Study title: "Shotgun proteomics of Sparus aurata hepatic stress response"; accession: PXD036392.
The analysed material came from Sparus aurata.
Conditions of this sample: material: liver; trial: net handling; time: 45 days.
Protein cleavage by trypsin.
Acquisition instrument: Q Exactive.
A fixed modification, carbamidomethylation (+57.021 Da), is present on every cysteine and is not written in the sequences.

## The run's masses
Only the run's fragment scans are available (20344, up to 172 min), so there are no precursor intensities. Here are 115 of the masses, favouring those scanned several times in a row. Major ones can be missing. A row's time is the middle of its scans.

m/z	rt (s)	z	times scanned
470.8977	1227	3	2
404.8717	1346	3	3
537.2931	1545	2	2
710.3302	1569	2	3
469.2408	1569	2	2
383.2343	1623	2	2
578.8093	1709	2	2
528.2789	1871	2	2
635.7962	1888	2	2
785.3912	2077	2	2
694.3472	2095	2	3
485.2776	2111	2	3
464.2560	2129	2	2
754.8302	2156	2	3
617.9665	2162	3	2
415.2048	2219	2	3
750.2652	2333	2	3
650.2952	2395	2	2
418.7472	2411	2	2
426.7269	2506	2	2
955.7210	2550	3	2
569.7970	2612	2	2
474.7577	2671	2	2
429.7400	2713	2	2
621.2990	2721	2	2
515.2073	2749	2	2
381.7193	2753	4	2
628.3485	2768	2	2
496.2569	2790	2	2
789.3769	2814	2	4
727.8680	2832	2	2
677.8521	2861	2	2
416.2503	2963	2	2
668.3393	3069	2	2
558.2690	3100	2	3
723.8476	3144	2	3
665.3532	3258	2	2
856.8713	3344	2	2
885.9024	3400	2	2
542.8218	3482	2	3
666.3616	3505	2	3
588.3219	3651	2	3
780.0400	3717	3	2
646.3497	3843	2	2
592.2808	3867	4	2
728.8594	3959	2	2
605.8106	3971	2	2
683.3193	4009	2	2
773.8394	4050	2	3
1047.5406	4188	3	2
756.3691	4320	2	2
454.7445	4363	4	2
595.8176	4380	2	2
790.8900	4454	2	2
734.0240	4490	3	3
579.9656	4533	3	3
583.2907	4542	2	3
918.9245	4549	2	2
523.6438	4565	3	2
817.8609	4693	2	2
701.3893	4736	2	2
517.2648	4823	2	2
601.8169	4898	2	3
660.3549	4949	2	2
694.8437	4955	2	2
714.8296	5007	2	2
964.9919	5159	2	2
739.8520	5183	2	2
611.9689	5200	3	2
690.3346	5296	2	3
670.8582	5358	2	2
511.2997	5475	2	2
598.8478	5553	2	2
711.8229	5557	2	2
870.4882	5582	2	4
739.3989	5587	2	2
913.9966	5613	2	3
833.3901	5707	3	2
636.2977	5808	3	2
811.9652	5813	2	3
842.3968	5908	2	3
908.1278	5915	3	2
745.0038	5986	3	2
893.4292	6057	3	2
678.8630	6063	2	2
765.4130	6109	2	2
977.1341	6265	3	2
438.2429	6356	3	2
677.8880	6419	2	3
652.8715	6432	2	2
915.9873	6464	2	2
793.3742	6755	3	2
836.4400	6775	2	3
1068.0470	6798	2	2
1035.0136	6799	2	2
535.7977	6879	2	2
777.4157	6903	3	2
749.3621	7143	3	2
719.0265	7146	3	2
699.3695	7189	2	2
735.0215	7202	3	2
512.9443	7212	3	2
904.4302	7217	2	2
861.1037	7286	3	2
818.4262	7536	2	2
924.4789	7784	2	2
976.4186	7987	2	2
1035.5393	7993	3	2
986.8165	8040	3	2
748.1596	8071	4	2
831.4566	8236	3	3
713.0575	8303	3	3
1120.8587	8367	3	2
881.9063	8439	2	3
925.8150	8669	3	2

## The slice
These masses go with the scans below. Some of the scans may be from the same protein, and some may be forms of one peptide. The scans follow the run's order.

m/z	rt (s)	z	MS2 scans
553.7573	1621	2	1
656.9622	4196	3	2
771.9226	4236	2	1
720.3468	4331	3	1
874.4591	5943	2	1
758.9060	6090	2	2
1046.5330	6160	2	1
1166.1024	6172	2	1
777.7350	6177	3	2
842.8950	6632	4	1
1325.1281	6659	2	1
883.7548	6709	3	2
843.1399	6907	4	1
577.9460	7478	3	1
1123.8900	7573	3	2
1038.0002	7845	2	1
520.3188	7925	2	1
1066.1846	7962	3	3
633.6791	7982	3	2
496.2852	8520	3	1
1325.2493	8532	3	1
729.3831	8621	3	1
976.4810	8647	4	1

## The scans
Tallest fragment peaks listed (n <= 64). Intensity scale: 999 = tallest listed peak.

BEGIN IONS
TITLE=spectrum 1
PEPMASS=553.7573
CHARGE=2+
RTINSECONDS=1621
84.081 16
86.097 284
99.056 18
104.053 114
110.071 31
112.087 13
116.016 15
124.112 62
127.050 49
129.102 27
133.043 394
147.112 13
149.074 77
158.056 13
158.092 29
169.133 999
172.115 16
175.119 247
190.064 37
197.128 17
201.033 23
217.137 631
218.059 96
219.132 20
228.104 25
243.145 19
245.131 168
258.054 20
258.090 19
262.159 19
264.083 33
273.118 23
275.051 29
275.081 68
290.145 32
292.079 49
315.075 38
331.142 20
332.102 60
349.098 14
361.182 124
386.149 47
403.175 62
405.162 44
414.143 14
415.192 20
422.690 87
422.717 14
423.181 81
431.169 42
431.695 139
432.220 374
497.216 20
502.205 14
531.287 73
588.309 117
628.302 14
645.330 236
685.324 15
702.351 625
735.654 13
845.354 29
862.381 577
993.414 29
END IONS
Fragment ions: 175.119: y(1) +R; 290.145: y(2) +D; 361.182: y(3) +A; 432.220: y(4) +A; 531.287: y(5) +V; 588.309: y(6) +G; 645.330: y(7) +G; 702.351: y(8) +G; 862.381: y(9) +C; 431.695: y(9)(2+); 993.414: y(10) +M; 497.216: y(10)(2+); 245.131: b(2) +LM; 405.162: b(3) +C; 158.092: y(1)-NH3; 273.118: y(2)-NH3; 415.192: y(4)-NH3; 628.302: y(7)-NH3; 685.324: y(8)-NH3; 845.354: y(9)-NH3; 422.690: y(9)-H2O(2+); 423.181: y(9)-NH3(2+); 217.137: a(2); 190.064: int(CG-CO); 218.059: int(CG); 264.083: int(MC-CO); 275.081: int(CGG); 292.079: int(MC); 332.102: int(CGGG); 349.098: int(MCG); 86.097: L/I immonium; 104.053: M immonium; 112.087: R-NH3 immonium; 133.043: C(cam) immonium
Match: LMCGGGVAADR
How sure: 99%
Close rivals: none close
Source protein: aldehyde dehydrogenase (NAD(+)) (ALDH2, A0A671XID6)

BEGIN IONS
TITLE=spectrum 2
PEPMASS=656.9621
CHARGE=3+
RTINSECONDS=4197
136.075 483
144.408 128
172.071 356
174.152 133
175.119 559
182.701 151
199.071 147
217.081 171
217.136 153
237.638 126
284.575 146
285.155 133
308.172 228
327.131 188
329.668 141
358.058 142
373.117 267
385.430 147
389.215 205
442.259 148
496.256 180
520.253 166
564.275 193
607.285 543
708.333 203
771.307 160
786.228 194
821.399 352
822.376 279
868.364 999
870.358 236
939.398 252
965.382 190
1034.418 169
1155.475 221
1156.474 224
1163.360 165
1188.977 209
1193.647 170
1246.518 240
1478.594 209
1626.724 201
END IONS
Fragment ions: 175.119: y(1) +R; 389.215: y(3) +VD; 520.253: y(4) +M; 607.285: y(5) +S; 708.333: y(6) +T; 822.376: y(7) +N; 1246.518: y(10) +YTC; 172.071: b(2) +NG; 285.155: b(3) +I; 965.382: y(8)-NH3; 308.172: int(GIH); 136.075: Y immonium
Match: NGIGIHMYTCNTSMVDR
How sure: 99%
Close rivals: none close
Source protein: a variant or close relative of Homogentisate 1,2-dioxygenase (HGD, A0A671WMF0)

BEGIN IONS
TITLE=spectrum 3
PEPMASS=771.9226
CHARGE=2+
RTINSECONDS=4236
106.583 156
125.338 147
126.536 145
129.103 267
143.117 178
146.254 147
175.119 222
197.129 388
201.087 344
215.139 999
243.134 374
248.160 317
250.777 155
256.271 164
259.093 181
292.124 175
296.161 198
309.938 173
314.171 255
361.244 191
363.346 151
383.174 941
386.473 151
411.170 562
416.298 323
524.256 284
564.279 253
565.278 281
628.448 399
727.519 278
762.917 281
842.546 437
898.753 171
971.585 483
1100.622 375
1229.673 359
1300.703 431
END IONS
Fragment ions: 416.298: y(3) +LRK; 628.448: y(5) +LV; 727.519: y(6) +V; 842.546: y(7) +D; 971.585: y(8) +E; 1100.622: y(9) +E; 1229.673: y(10) +E; 1300.703: y(11) +A; 243.134: b(2) +EI; 314.171: b(3) +A; 129.103: y(1)-H2O; 296.161: b(3)-H2O; 215.139: a(2); 762.917: precursor-H2O(2+); 201.087: int(AE); 259.093: int(EE)
Match: EIAEEEDVLVLRK
How sure: 99%
Close rivals: none close
Source protein: Protein disulfide-isomerase (P4HB, A0A671TLY7)

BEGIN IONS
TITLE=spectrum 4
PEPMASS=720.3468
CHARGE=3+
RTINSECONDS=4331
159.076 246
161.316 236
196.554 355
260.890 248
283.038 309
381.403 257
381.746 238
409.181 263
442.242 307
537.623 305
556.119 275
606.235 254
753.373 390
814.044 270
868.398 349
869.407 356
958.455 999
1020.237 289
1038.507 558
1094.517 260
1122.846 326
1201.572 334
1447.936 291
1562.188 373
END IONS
Fragment ions: 753.373: y(6); 868.398: y(7) +D; 1038.507: y(9) +GL; 1201.572: y(10) +Y; 159.076: b(2) +AS; 958.455: b(10); 869.407: y(7) isotope
Match: ASGTGRELGEYGLDNYTEVK
How sure: 90%
Close rivals: none close
Source protein: aldehyde dehydrogenase (NAD(+)) (ALDH2, A0A671XID6)

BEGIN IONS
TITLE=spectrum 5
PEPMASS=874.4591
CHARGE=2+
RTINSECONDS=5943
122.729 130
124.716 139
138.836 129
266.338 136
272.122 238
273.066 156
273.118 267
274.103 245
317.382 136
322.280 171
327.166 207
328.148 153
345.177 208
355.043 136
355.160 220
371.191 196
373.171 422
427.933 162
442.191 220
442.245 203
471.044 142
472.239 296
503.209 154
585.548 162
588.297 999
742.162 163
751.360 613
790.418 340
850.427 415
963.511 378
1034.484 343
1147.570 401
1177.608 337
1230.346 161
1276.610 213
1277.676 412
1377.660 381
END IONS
Fragment ions: 588.297: y(6); 751.360: y(7) +Y; 850.427: y(8) +V; 963.511: y(9) +I; 1177.608: y(11) +DV; 373.171: b(4); 472.239: b(5) +V; 355.160: b(4)-H2O; 345.177: a(4); 272.122: int(DGV); 274.103: int(TDG); 327.166: int(PSAA); 371.191: int(DGVV); 442.191: int(PSAAD)
Match: VTDGVVDVIVYPSAADK
How sure: 90%
Close rivals: none close
Source protein: APOBEC1 complementation factor (A1CF, A0A671WUU6)
Likely interfering peptide: SGQVTELEDSWITQR (2+), giving 273.118: b(3); 790.418: y(6); 1034.484: y(8); 1147.570: y(9); 1276.610: y(10); 1377.660: y(11)

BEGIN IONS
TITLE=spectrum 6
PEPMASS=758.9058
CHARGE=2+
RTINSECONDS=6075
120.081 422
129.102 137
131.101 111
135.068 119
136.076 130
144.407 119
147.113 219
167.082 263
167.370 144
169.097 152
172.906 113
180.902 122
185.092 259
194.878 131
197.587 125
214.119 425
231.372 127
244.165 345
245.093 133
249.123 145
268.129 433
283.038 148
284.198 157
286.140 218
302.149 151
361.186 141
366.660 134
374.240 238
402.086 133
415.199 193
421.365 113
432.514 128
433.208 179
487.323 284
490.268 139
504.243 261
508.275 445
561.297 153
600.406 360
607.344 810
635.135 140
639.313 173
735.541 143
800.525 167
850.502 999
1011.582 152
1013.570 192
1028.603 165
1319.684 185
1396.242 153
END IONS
Fragment ions: 147.113: y(1) +K; 244.165: y(2) +P; 850.502: y(8); 1013.570: y(9) +Y; 185.092: b(2) +PS; 286.140: b(3) +T; 433.208: b(4) +F; 504.243: b(5) +A; 129.102: y(1)-H2O; 167.082: b(2)-H2O; 268.129: b(3)-H2O; 415.199: b(4)-H2O; 169.097: int(PA); 249.123: int(TF); 508.275: int(PPALE); 607.344: int(PPALEV); 120.081: F immonium; 136.076: Y immonium
Match: PSTFAYPPALEVPK
How sure: 99%
Close rivals: none close
Source protein: 26S proteasome non-ATPase regulatory subunit 1 (PSMD1, A0A671Z486)

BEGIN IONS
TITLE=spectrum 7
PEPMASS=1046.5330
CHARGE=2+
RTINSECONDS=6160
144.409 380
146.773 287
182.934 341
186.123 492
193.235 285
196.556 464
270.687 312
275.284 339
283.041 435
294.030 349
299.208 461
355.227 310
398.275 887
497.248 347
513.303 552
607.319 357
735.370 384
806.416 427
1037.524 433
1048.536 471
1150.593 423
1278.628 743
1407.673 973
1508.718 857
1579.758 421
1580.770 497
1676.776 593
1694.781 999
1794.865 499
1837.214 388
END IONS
Fragment ions: 607.319: y(5); 735.370: y(6) +Q; 806.416: y(7) +A; 1048.536: y(9) +EL; 1278.628: y(11) +ET; 1407.673: y(12) +E; 1508.718: y(13) +T; 1579.758: y(14) +A; 1694.781: y(15) +D; 299.208: b(3) +LGK; 398.275: b(4) +V; 513.303: b(5) +D; 1676.776: y(15)-H2O; 1037.524: precursor-H2O(2+); 186.123: int(GK); 1580.770: y(14) isotope
Match: LGKVDATEETELAQEFGVR
How sure: 99%
Close rivals: none close
Source protein: Protein disulfide-isomerase (P4HB, A0A671TLY7)

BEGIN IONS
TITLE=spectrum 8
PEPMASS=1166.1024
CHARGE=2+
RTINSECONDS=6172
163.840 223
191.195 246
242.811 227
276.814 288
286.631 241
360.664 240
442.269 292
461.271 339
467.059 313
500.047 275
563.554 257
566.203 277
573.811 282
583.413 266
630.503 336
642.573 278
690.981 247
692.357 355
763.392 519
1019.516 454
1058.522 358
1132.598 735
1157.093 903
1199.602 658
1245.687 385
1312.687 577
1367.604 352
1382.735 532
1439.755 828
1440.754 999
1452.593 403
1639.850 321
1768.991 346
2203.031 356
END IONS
Fragment ions: 461.271: y(4); 692.357: y(7) +SGS; 763.392: y(8) +A; 1019.516: y(10) +QQ; 1132.598: y(11) +I; 1245.687: y(12) +L; 1382.735: y(13) +H; 1439.755: y(14) +G; 1199.602: b(12); 1312.687: b(13) +I; 1440.754: b(14) +Q; 1639.850: b(16) +QA; 1157.093: precursor-H2O(2+)
Match: VAFTGSTEVGHLIQQASGSSNLK
How sure: 90%
Close rivals: none close
Source protein: aldehyde dehydrogenase (NAD(+)) (ALDH2, A0A671XID6)

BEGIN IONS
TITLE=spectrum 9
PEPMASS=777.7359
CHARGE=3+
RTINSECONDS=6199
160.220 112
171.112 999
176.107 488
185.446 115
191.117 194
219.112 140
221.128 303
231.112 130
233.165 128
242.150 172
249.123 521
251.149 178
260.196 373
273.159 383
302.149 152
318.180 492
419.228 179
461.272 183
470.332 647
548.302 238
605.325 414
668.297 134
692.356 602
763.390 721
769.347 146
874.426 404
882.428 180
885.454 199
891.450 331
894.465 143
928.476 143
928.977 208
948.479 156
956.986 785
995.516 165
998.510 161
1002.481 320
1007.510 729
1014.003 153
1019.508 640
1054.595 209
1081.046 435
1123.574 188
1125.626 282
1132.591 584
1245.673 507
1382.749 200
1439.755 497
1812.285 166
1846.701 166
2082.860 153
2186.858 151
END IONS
Same neutral mass as scan 8, in a different charge state and at about the same time. Recurring here: scan 8's y(4), y(7), y(8), y(10), y(11), y(12) and y(14).
Fragment ions: 260.196: y(2) +LK; 461.272: y(4) +SN; 548.302: y(5) +S; 605.325: y(6) +G; 692.356: y(7) +S; 763.390: y(8) +A; 891.450: y(9) +Q; 1019.508: y(10) +Q; 1132.591: y(11) +I; 1245.673: y(12) +L; 1439.755: y(14) +GH; 928.476: y(18)(2+); 956.986: y(19)(2+) +G; 1007.510: y(20)(2+) +T; 1081.046: y(21)(2+) +F; 171.112: b(2) +VA; 318.180: b(3) +F; 419.228: b(4) +T; 1002.481: y(10)-NH3; 948.479: y(19)-NH3(2+); 998.510: y(20)-H2O(2+); 874.426: b(9)-H2O; 191.117: int(AF-CO); 219.112: int(AF); 221.128: int(FT-CO); 231.112: int(FT-H2O); 242.150: int(IQ); 249.123: int(FT); 251.149: int(HL); 928.977: y(18)(2+) isotope
Match: VAFTGSTEVGHLIQQASGSSNLK
How sure: 99%
Close rivals: none close
Source protein: aldehyde dehydrogenase (NAD(+)) (ALDH2, A0A671XID6)

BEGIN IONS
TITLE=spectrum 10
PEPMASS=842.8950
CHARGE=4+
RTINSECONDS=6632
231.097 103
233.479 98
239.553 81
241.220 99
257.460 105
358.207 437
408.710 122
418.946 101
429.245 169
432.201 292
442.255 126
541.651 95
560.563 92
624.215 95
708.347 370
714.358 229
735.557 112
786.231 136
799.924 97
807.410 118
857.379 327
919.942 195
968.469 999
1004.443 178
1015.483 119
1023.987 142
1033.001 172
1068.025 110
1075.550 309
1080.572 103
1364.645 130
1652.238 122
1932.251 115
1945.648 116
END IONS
Fragment ions: 432.201: y(3) +PCR; 708.347: y(5) +YI; 807.410: y(6) +V; 1364.645: y(11); 919.942: y(15)(2+); 968.469: y(16)(2+) +P; 1068.025: y(18)(2+) +AQ; 857.379: b(7); 1004.443: b(8) +F; 1023.987: y(17)-NH3(2+); 231.097: int(TE)
Match: LDHNTEFFTEAQPFNGRPNSMQVYIPCR
How sure: 90%
Close rivals: none close
Source protein: 1,4-alpha-glucan branching enzyme (GBE1, A0A671V463)

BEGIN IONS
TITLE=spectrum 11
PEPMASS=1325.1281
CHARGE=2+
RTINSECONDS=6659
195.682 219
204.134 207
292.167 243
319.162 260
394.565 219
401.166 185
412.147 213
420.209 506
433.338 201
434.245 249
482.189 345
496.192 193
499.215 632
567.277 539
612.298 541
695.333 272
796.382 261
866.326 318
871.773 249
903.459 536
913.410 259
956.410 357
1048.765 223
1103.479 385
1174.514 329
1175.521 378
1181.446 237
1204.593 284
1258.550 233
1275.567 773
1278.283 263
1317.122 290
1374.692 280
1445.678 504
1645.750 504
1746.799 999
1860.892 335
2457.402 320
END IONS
Fragment ions: 204.134: y(2) +GK; 319.162: y(3) +D; 420.209: y(4) +T; 567.277: y(5) +F; 695.333: y(6) +Q; 796.382: y(7) +T; 956.410: y(8) +C; 1103.479: y(9) +F; 1174.514: y(10) +A; 1275.567: y(11) +T; 1445.678: y(13) +GI; 1645.750: y(15) +AE; 1746.799: y(16) +T; 292.167: b(2) +YK; 903.459: b(8); 1204.593: b(11) +TAE; 1374.692: b(13) +GI; 1258.550: y(11)-NH3; 499.215: int(PESNA); 612.298: int(PESNAI); 1175.521: y(10) isotope
Match: YKPESNAITAEGITAFCTQFTDGK
How sure: 99%
Close rivals: none close
Source protein: Protein disulfide-isomerase (P4HB, A0A671TLY7)

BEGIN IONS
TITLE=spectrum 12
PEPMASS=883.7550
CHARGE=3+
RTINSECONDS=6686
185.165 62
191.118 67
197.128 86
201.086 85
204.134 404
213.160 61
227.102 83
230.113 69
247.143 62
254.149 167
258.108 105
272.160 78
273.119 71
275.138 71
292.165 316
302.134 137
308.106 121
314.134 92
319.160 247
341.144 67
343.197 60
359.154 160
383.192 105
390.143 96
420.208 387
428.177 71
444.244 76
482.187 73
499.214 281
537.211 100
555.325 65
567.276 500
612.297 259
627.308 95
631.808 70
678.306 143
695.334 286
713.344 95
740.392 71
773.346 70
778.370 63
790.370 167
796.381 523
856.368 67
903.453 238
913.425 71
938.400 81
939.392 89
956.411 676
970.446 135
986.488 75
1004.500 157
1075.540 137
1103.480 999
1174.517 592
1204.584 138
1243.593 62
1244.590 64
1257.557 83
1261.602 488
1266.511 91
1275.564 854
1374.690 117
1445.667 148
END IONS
Same neutral mass as scan 11, in a different charge state and at about the same time. Shared peaks include that scan's y(5), y(6), y(7), y(8), y(9), y(10), y(11) and y(13).
Fragment ions: 204.134: y(2) +GK; 319.160: y(3) +D; 420.208: y(4) +T; 567.276: y(5) +F; 695.334: y(6) +Q; 796.381: y(7) +T; 956.411: y(8) +C; 1103.480: y(9) +F; 1174.517: y(10) +A; 1275.564: y(11) +T; 1445.667: y(13) +GI; 1243.593: y(23)(2+); 292.165: b(2) +YK; 790.370: b(7); 903.453: b(8) +I; 1004.500: b(9) +T; 1075.540: b(10) +A; 1204.584: b(11) +E; 1261.602: b(12) +G; 1374.690: b(13) +I; 302.134: y(3)-NH3; 678.306: y(6)-NH3; 778.370: y(7)-H2O; 938.400: y(8)-H2O; 939.392: y(8)-NH3; 1257.557: y(11)-H2O; 275.138: b(2)-NH3; 773.346: b(7)-NH3; 986.488: b(9)-H2O; 201.086: int(AE); 227.102: int(PE); 230.113: int(TQ); 254.149: int(GIT-H2O); 258.108: int(AEG); 272.160: int(GIT); 273.119: int(SNA); 308.106: int(FC); 314.134: int(PES); 343.197: int(GITA); 359.154: int(TAEG); 390.143: int(CTQ); 428.177: int(PESN); 499.214: int(PESNA); 537.211: int(FCTQ); 612.297: int(PESNAI)
Match: YKPESNAITAEGITAFCTQFTDGK
How sure: 99%
Close rivals: none close
Source protein: Protein disulfide-isomerase (P4HB, A0A671TLY7)

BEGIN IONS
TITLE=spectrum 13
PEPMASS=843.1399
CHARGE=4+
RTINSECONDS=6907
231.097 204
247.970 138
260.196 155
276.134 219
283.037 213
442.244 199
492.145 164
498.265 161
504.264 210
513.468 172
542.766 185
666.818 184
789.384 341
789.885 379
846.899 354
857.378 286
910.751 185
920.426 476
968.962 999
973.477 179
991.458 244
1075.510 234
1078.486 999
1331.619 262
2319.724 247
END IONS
Relative to scan 10, the neutral mass is about 0.98 Da heavier. Shared peaks include scan 10's b(7). Moved by the same mass, divided by the ion's charge: that scan's y(15)(2+) to 920.426, y(16)(2+) to 968.962.
Fragment ions: 789.384: y(13)(2+); 846.899: y(14)(2+) +N[+0.9840]; 920.426: y(15)(2+) +F; 968.962: y(16)(2+) +P; 857.378: b(7); 1331.619: b(23)(2+); 789.885: y(13)(2+) isotope
Match: LDHNTEFFTEAQPFN[+0.9840]GRPNSMQVYIPCR
How sure: 50%
Close rivals: LDHNTEFFTEAQPFNGRPN[+0.9840]SMQVYIPCR, 5%
Source protein: 1,4-alpha-glucan branching enzyme (GBE1, A0A671V463), if the peptide is right

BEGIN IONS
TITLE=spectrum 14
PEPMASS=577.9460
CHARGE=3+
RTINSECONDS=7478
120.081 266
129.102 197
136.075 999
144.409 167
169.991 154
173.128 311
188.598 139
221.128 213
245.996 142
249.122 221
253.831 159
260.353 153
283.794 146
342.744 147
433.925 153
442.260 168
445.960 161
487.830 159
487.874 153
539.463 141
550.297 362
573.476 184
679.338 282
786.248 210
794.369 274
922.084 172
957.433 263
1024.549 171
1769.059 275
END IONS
Fragment ions: 550.297: y(4); 679.338: y(5) +E; 794.369: y(6) +D; 957.433: y(7) +Y; 249.122: b(2) +TF; 221.128: a(2); 120.081: F immonium; 136.075: Y immonium
Match: TFVQADIYDEFVER
How sure: 90%
Close rivals: none close
Source protein: aldehyde dehydrogenase (NAD(+)) (ALDH2, A0A671XID6)

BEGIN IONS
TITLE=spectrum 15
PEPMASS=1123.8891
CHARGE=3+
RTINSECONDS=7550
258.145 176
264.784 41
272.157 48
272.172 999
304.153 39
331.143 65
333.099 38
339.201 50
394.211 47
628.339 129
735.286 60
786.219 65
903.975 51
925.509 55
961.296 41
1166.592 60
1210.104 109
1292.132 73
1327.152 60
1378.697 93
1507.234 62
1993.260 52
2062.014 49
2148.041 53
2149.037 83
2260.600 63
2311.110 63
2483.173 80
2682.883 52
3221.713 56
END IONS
Fragment ions: 272.172: y(2) +PR; 628.339: y(5) +LQD; 925.509: y(8) +PSL; 1166.592: y(22)(2+); 1210.104: y(23)(2+) +S; 1327.152: y(25)(2+) +AY; 1507.234: y(28)(2+) +CVT; 258.145: b(3) +SVA; 339.201: b(4)-H2O; 331.143: int(AVC)
Match: SVAVCVTAYSPLGSGDRPWASPGEPSLLQDPR
How sure: 90%
Close rivals: none close
Source protein: alcohol dehydrogenase (NADP(+)) (akr1a1a, A0A671VS04)

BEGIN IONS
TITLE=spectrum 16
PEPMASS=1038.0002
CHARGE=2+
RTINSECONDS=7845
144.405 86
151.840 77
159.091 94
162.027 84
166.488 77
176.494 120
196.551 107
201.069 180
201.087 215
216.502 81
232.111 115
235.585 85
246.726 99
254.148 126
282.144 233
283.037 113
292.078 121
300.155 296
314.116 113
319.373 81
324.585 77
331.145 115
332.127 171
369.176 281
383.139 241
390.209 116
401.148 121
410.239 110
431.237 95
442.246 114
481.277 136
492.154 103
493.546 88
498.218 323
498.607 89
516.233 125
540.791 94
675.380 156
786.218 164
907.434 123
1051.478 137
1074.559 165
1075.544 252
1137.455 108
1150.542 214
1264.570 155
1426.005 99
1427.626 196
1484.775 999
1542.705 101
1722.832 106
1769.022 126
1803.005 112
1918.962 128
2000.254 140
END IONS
Fragment ions: 675.380: y(6); 1075.544: y(10); 1484.775: y(14); 201.087: b(2) +EA; 332.127: b(3) +M; 492.154: b(4) +C; 314.116: b(3)-H2O; 410.239: int(VPVN); 481.277: int(PVNVA); 159.091: W immonium
Match: EAMCVPVNVAVDDGLTWAK
How sure: 90%
Close rivals: none close
Source protein: Leucine-rich repeat-containing protein 59 (lrrc59, A0A671X8Q0)

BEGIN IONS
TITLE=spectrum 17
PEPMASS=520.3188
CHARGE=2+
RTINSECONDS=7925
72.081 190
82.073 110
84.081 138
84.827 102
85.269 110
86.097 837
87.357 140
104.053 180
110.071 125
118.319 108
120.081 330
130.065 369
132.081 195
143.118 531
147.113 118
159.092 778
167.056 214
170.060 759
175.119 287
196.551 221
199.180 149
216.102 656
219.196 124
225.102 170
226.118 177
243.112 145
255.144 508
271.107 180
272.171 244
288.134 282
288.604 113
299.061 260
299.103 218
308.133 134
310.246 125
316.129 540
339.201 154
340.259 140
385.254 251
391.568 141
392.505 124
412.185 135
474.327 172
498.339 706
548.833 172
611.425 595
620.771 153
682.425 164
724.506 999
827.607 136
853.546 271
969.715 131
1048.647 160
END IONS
Fragment ions: 175.119: y(1) +R; 272.171: y(2) +P; 385.254: y(3) +L; 498.339: y(4) +L; 611.425: y(5) +I; 724.506: y(6) +L; 853.546: y(7) +E; 316.129: b(2) +WE; 255.144: y(2)-NH3; 288.134: a(2); 340.259: int(LIL); 86.097: L/I immonium; 159.092: W immonium
Match: WELILLPR
How sure: 99%
Close rivals: none close
Source protein: 1,4-alpha-glucan branching enzyme (GBE1, A0A671V463)

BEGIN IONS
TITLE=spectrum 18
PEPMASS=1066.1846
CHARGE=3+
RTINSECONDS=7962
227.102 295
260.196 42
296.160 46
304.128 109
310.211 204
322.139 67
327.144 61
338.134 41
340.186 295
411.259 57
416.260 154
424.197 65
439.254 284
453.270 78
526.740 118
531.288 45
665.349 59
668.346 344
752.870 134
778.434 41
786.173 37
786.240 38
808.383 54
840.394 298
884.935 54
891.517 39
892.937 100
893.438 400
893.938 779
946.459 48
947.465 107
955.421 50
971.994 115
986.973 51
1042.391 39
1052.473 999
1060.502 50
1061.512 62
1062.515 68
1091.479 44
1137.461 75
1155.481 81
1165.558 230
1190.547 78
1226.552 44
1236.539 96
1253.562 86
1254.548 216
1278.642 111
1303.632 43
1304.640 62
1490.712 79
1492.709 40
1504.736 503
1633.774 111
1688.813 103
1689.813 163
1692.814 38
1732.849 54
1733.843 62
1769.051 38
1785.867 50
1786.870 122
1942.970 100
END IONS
Fragment ions: none made
Match: not identified

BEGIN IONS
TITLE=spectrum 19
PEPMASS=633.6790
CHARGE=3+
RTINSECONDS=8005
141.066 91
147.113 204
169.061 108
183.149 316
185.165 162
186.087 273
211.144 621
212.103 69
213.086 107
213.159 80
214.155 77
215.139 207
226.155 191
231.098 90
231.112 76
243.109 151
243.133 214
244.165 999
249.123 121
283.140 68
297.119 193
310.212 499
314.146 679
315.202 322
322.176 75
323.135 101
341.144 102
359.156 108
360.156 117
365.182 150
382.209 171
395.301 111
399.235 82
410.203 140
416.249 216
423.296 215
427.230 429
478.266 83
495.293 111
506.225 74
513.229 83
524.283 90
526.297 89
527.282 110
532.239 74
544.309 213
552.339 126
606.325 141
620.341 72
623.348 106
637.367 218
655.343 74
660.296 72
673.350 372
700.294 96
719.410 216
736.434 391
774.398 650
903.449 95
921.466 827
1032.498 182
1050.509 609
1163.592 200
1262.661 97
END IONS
Fragment ions: 147.113: y(1) +K; 244.165: y(2) +P; 315.202: y(3) +A; 416.249: y(4) +T; 544.309: y(5) +Q; 673.350: y(6) +E; 774.398: y(7) +T; 921.466: y(8) +F; 1050.509: y(9) +E; 1163.592: y(10) +I; 1262.661: y(11) +V; 186.087: b(2) +AN; 314.146: b(3) +Q; 427.230: b(4) +L; 524.283: b(5) +P; 637.367: b(6) +L; 736.434: b(7) +V; 226.155: y(2)-H2O; 526.297: y(5)-H2O; 527.282: y(5)-NH3; 655.343: y(6)-H2O; 903.449: y(8)-H2O; 1032.498: y(9)-H2O; 169.061: b(2)-NH3; 297.119: b(3)-NH3; 410.203: b(4)-NH3; 620.341: b(6)-NH3; 719.410: b(7)-NH3; 399.235: a(4); 183.149: int(LP-CO); 185.165: int(LV-CO); 211.144: int(LP); 213.086: int(TE-H2O); 213.159: int(LV); 215.139: int(IE-CO); 231.098: int(TE); 231.112: int(FT-H2O); 243.109: int(NQ); 243.133: int(IE); 249.123: int(FT); 310.212: int(PLV); 341.144: int(TEQ-H2O); 359.156: int(TEQ); 423.296: int(LPLV); 506.225: int(FTEQ); 552.339: int(PLVIE)
Match: ANQLPLVIEFTEQTAPK
How sure: 99%
Close rivals: none close
Source protein: Protein disulfide-isomerase (P4HB, A0A671TLY7)

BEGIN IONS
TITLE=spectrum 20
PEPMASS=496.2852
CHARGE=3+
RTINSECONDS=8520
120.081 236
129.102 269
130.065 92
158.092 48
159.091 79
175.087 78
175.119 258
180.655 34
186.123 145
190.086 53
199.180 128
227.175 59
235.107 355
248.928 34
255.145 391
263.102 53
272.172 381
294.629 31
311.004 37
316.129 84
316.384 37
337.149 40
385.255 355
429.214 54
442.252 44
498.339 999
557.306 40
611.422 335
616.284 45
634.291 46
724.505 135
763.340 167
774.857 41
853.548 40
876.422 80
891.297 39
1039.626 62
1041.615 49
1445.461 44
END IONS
Compared with scan 17, the neutral mass is about 447.21 Da heavier. The peaks in common include that scan's y(1), y(2), y(3), y(4), y(5), y(6) and y(7). Shifted by that mass: that scan's b(2) to 763.340 (b(6) here).
Fragment ions: 175.119: y(1) +R; 272.172: y(2) +P; 385.255: y(3) +L; 498.339: y(4) +L; 611.422: y(5) +I; 724.505: y(6) +L; 853.548: y(7) +E; 1039.626: y(8) +W; 263.102: b(2) +DF; 634.291: b(5) +GKW; 763.340: b(6) +E; 876.422: b(7) +L; 158.092: y(1)-NH3; 255.145: y(2)-NH3; 616.284: b(5)-H2O; 235.107: a(2); 186.123: int(GK); 199.180: int(LI-CO); 227.175: int(LI); 316.129: int(WE); 429.214: int(WEL); 557.306: int(KWEL); 120.081: F immonium; 159.091: W immonium
Match: DFGKWELILLPR
How sure: 99%
Close rivals: none close
Source protein: 1,4-alpha-glucan branching enzyme (GBE1, A0A671V463)

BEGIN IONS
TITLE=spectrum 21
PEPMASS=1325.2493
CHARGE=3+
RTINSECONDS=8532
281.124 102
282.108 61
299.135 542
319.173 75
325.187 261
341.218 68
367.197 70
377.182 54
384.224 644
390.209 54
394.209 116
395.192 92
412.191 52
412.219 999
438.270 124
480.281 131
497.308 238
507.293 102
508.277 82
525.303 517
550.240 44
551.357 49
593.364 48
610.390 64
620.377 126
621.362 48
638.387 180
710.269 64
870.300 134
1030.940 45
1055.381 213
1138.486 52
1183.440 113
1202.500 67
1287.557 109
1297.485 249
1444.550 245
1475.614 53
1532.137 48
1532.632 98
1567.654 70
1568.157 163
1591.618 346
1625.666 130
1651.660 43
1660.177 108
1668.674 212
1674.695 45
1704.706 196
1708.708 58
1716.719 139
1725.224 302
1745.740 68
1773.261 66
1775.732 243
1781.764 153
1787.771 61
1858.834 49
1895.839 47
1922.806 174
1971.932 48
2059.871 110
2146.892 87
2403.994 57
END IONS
Fragment ions: 319.173: y(3) +GSR; 390.209: y(4) +A; 550.240: y(5) +C; 710.269: y(6) +C; 870.300: y(7) +C; 1055.381: y(9) +GQ; 1183.440: y(10) +Q; 1297.485: y(11) +N; 1444.550: y(12) +F; 1591.618: y(13) +F; 1704.706: y(14) +L; 1775.732: y(15) +A; 1922.806: y(16) +F; 2059.871: y(17) +H; 2146.892: y(18) +S; 2403.994: y(20) +EQ; 1202.500: y(20)(2+); 1287.557: y(22)(2+) +AV; 1532.137: y(26)(2+); 1567.654: y(27)(2+) +A; 1668.674: y(29)(2+) +SD; 1725.224: y(30)(2+) +L; 1781.764: y(31)(2+) +I; 299.135: b(3) +SPN; 412.219: b(4) +I; 525.303: b(5) +I; 638.387: b(6) +L; 1660.177: y(29)-NH3(2+); 1716.719: y(30)-NH3(2+); 1773.261: y(31)-NH3(2+); 281.124: b(3)-H2O; 282.108: b(3)-NH3; 394.209: b(4)-H2O; 395.192: b(4)-NH3; 507.293: b(5)-H2O; 508.277: b(5)-NH3; 620.377: b(6)-H2O; 621.362: b(6)-NH3; 384.224: a(4); 497.308: a(5); 610.390: a(6); 325.187: int(PNI); 341.218: int(NII); 438.270: int(PNII); 551.357: int(PNIIL); 1532.632: y(26)(2+) isotope; 1568.157: y(27)(2+) isotope
Match: SPNIILSDANMEDAVEQSHFALFFNQGQCCCAGSR
How sure: 99%
Close rivals: none close
Source protein: aldehyde dehydrogenase (NAD(+)) (ALDH2, A0A671XID6)

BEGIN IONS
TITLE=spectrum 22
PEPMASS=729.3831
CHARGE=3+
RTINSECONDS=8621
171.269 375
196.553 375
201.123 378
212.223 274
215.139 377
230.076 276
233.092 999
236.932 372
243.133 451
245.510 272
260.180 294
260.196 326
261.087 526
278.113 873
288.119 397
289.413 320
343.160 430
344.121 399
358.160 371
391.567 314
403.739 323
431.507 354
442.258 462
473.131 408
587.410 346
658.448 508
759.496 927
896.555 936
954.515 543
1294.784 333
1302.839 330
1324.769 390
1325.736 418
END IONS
Fragment ions: 260.196: y(2) +LK; 587.410: y(5) +ILT; 658.448: y(6) +A; 759.496: y(7) +T; 896.555: y(8) +H; 278.113: b(2) +YN; 261.087: b(2)-NH3; 343.160: int(NDL); 344.121: int(NND); 358.160: int(DLE)
Match: YNNDLELEDAIHTAILTLK
How sure: 90%
Close rivals: none close
Source protein: Proteasome subunit alpha type (PSMA2, A0A671WDG8)

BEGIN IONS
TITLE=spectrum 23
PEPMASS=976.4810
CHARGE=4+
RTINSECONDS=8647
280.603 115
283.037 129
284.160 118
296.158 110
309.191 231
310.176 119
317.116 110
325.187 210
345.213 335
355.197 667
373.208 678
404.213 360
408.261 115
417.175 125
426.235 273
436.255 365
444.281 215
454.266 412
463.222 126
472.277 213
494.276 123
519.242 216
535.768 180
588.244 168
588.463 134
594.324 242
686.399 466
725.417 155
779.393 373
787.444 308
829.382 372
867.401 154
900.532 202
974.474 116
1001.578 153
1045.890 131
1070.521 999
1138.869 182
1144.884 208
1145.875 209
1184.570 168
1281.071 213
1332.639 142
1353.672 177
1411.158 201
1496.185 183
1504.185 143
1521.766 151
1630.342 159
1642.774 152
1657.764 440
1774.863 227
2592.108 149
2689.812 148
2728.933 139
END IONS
Fragment ions: 404.213: y(4); 519.242: y(5) +D; 779.393: y(7) +FL; 1070.521: y(10) +PGH; 535.768: y(10)(2+); 1184.570: y(11) +N; 1657.764: y(15); 829.382: y(15)(2+); 373.208: b(4); 472.277: b(5) +V; 355.197: b(4)-H2O; 454.266: b(5)-H2O; 345.213: a(4); 444.281: a(5); 325.187: int(PNL); 417.175: int(WET); 426.235: int(PNLT); 588.244: int(PDNFN)
Match: GTTLVPNLTSVLFDKNEWETPDNFNPGHFLDAEGK
How sure: 60%
Close rivals: none close
Source protein: Cytochrome P450, family 2, subfamily N, polypeptide 13 (LOC115592003, A0A671VYZ4), if the peptide is right
Likely interfering peptide: AVLVSLKPSTLPSVCLGGFTITPPAVFR (3+), giving 686.399: y(6); 787.444: y(7); 900.532: y(8); 1001.578: y(9)

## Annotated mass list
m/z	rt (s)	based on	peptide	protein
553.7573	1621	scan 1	LMCGGGVAADR	ALDH2
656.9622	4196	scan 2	NGIGIHMYTCNTSMVDR	a variant or close relative of HGD
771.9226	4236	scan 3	EIAEEEDVLVLRK	P4HB
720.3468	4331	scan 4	ASGTGRELGEYGLDNYTEVK	ALDH2
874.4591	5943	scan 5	VTDGVVDVIVYPSAADK	A1CF
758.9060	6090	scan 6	PSTFAYPPALEVPK	PSMD1
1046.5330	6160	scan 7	LGKVDATEETELAQEFGVR	P4HB
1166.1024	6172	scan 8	VAFTGSTEVGHLIQQASGSSNLK	ALDH2
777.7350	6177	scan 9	VAFTGSTEVGHLIQQASGSSNLK	ALDH2
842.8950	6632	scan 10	LDHNTEFFTEAQPFNGRPNSMQVYIPCR	GBE1
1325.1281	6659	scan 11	YKPESNAITAEGITAFCTQFTDGK	P4HB
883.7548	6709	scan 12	YKPESNAITAEGITAFCTQFTDGK	P4HB
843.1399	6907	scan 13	LDHNTEFFTEAQPFN[+0.9840]GRPNSMQVYIPCR (uncertain)	GBE1, if the peptide is right
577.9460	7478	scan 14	TFVQADIYDEFVER	ALDH2
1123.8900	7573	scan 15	SVAVCVTAYSPLGSGDRPWASPGEPSLLQDPR	akr1a1a
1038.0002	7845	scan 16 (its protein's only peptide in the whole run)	EAMCVPVNVAVDDGLTWAK	lrrc59 (rests on one peptide)
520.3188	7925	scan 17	WELILLPR	GBE1
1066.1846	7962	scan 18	not assigned	-
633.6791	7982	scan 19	ANQLPLVIEFTEQTAPK	P4HB
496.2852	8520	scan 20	DFGKWELILLPR	GBE1
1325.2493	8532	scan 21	SPNIILSDANMEDAVEQSHFALFFNQGQCCCAGSR	ALDH2
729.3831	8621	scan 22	YNNDLELEDAIHTAILTLK	PSMA2
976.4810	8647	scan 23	GTTLVPNLTSVLFDKNEWETPDNFNPGHFLDAEGK (uncertain)	Cytochrome P450, family 2, subfamily N, polypeptide 13 (A0A671VYZ4), if the peptide is right

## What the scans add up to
- Scans 1, 4, 8, 9, 14 and 21: 5 peptides of aldehyde dehydrogenase (NAD(+)) (ALDH2, A0A671XID6). These scans cover residues 262-284, 294-342, 388-398 and 491-510 of its 521 residues.
- Scans 3, 7, 11, 12 and 19: 4 peptides of Protein disulfide-isomerase (P4HB, A0A671TLY7). These scans cover residues 17-29, 77-95, 229-245 and 325-348 of its 513 residues.
- Scans 10, 17 and 20: 3 peptides of 1,4-alpha-glucan branching enzyme (GBE1, A0A671V463). These scans cover residues 103-114 and 648-675 of its 689 residues. Scan 13 may belong here too.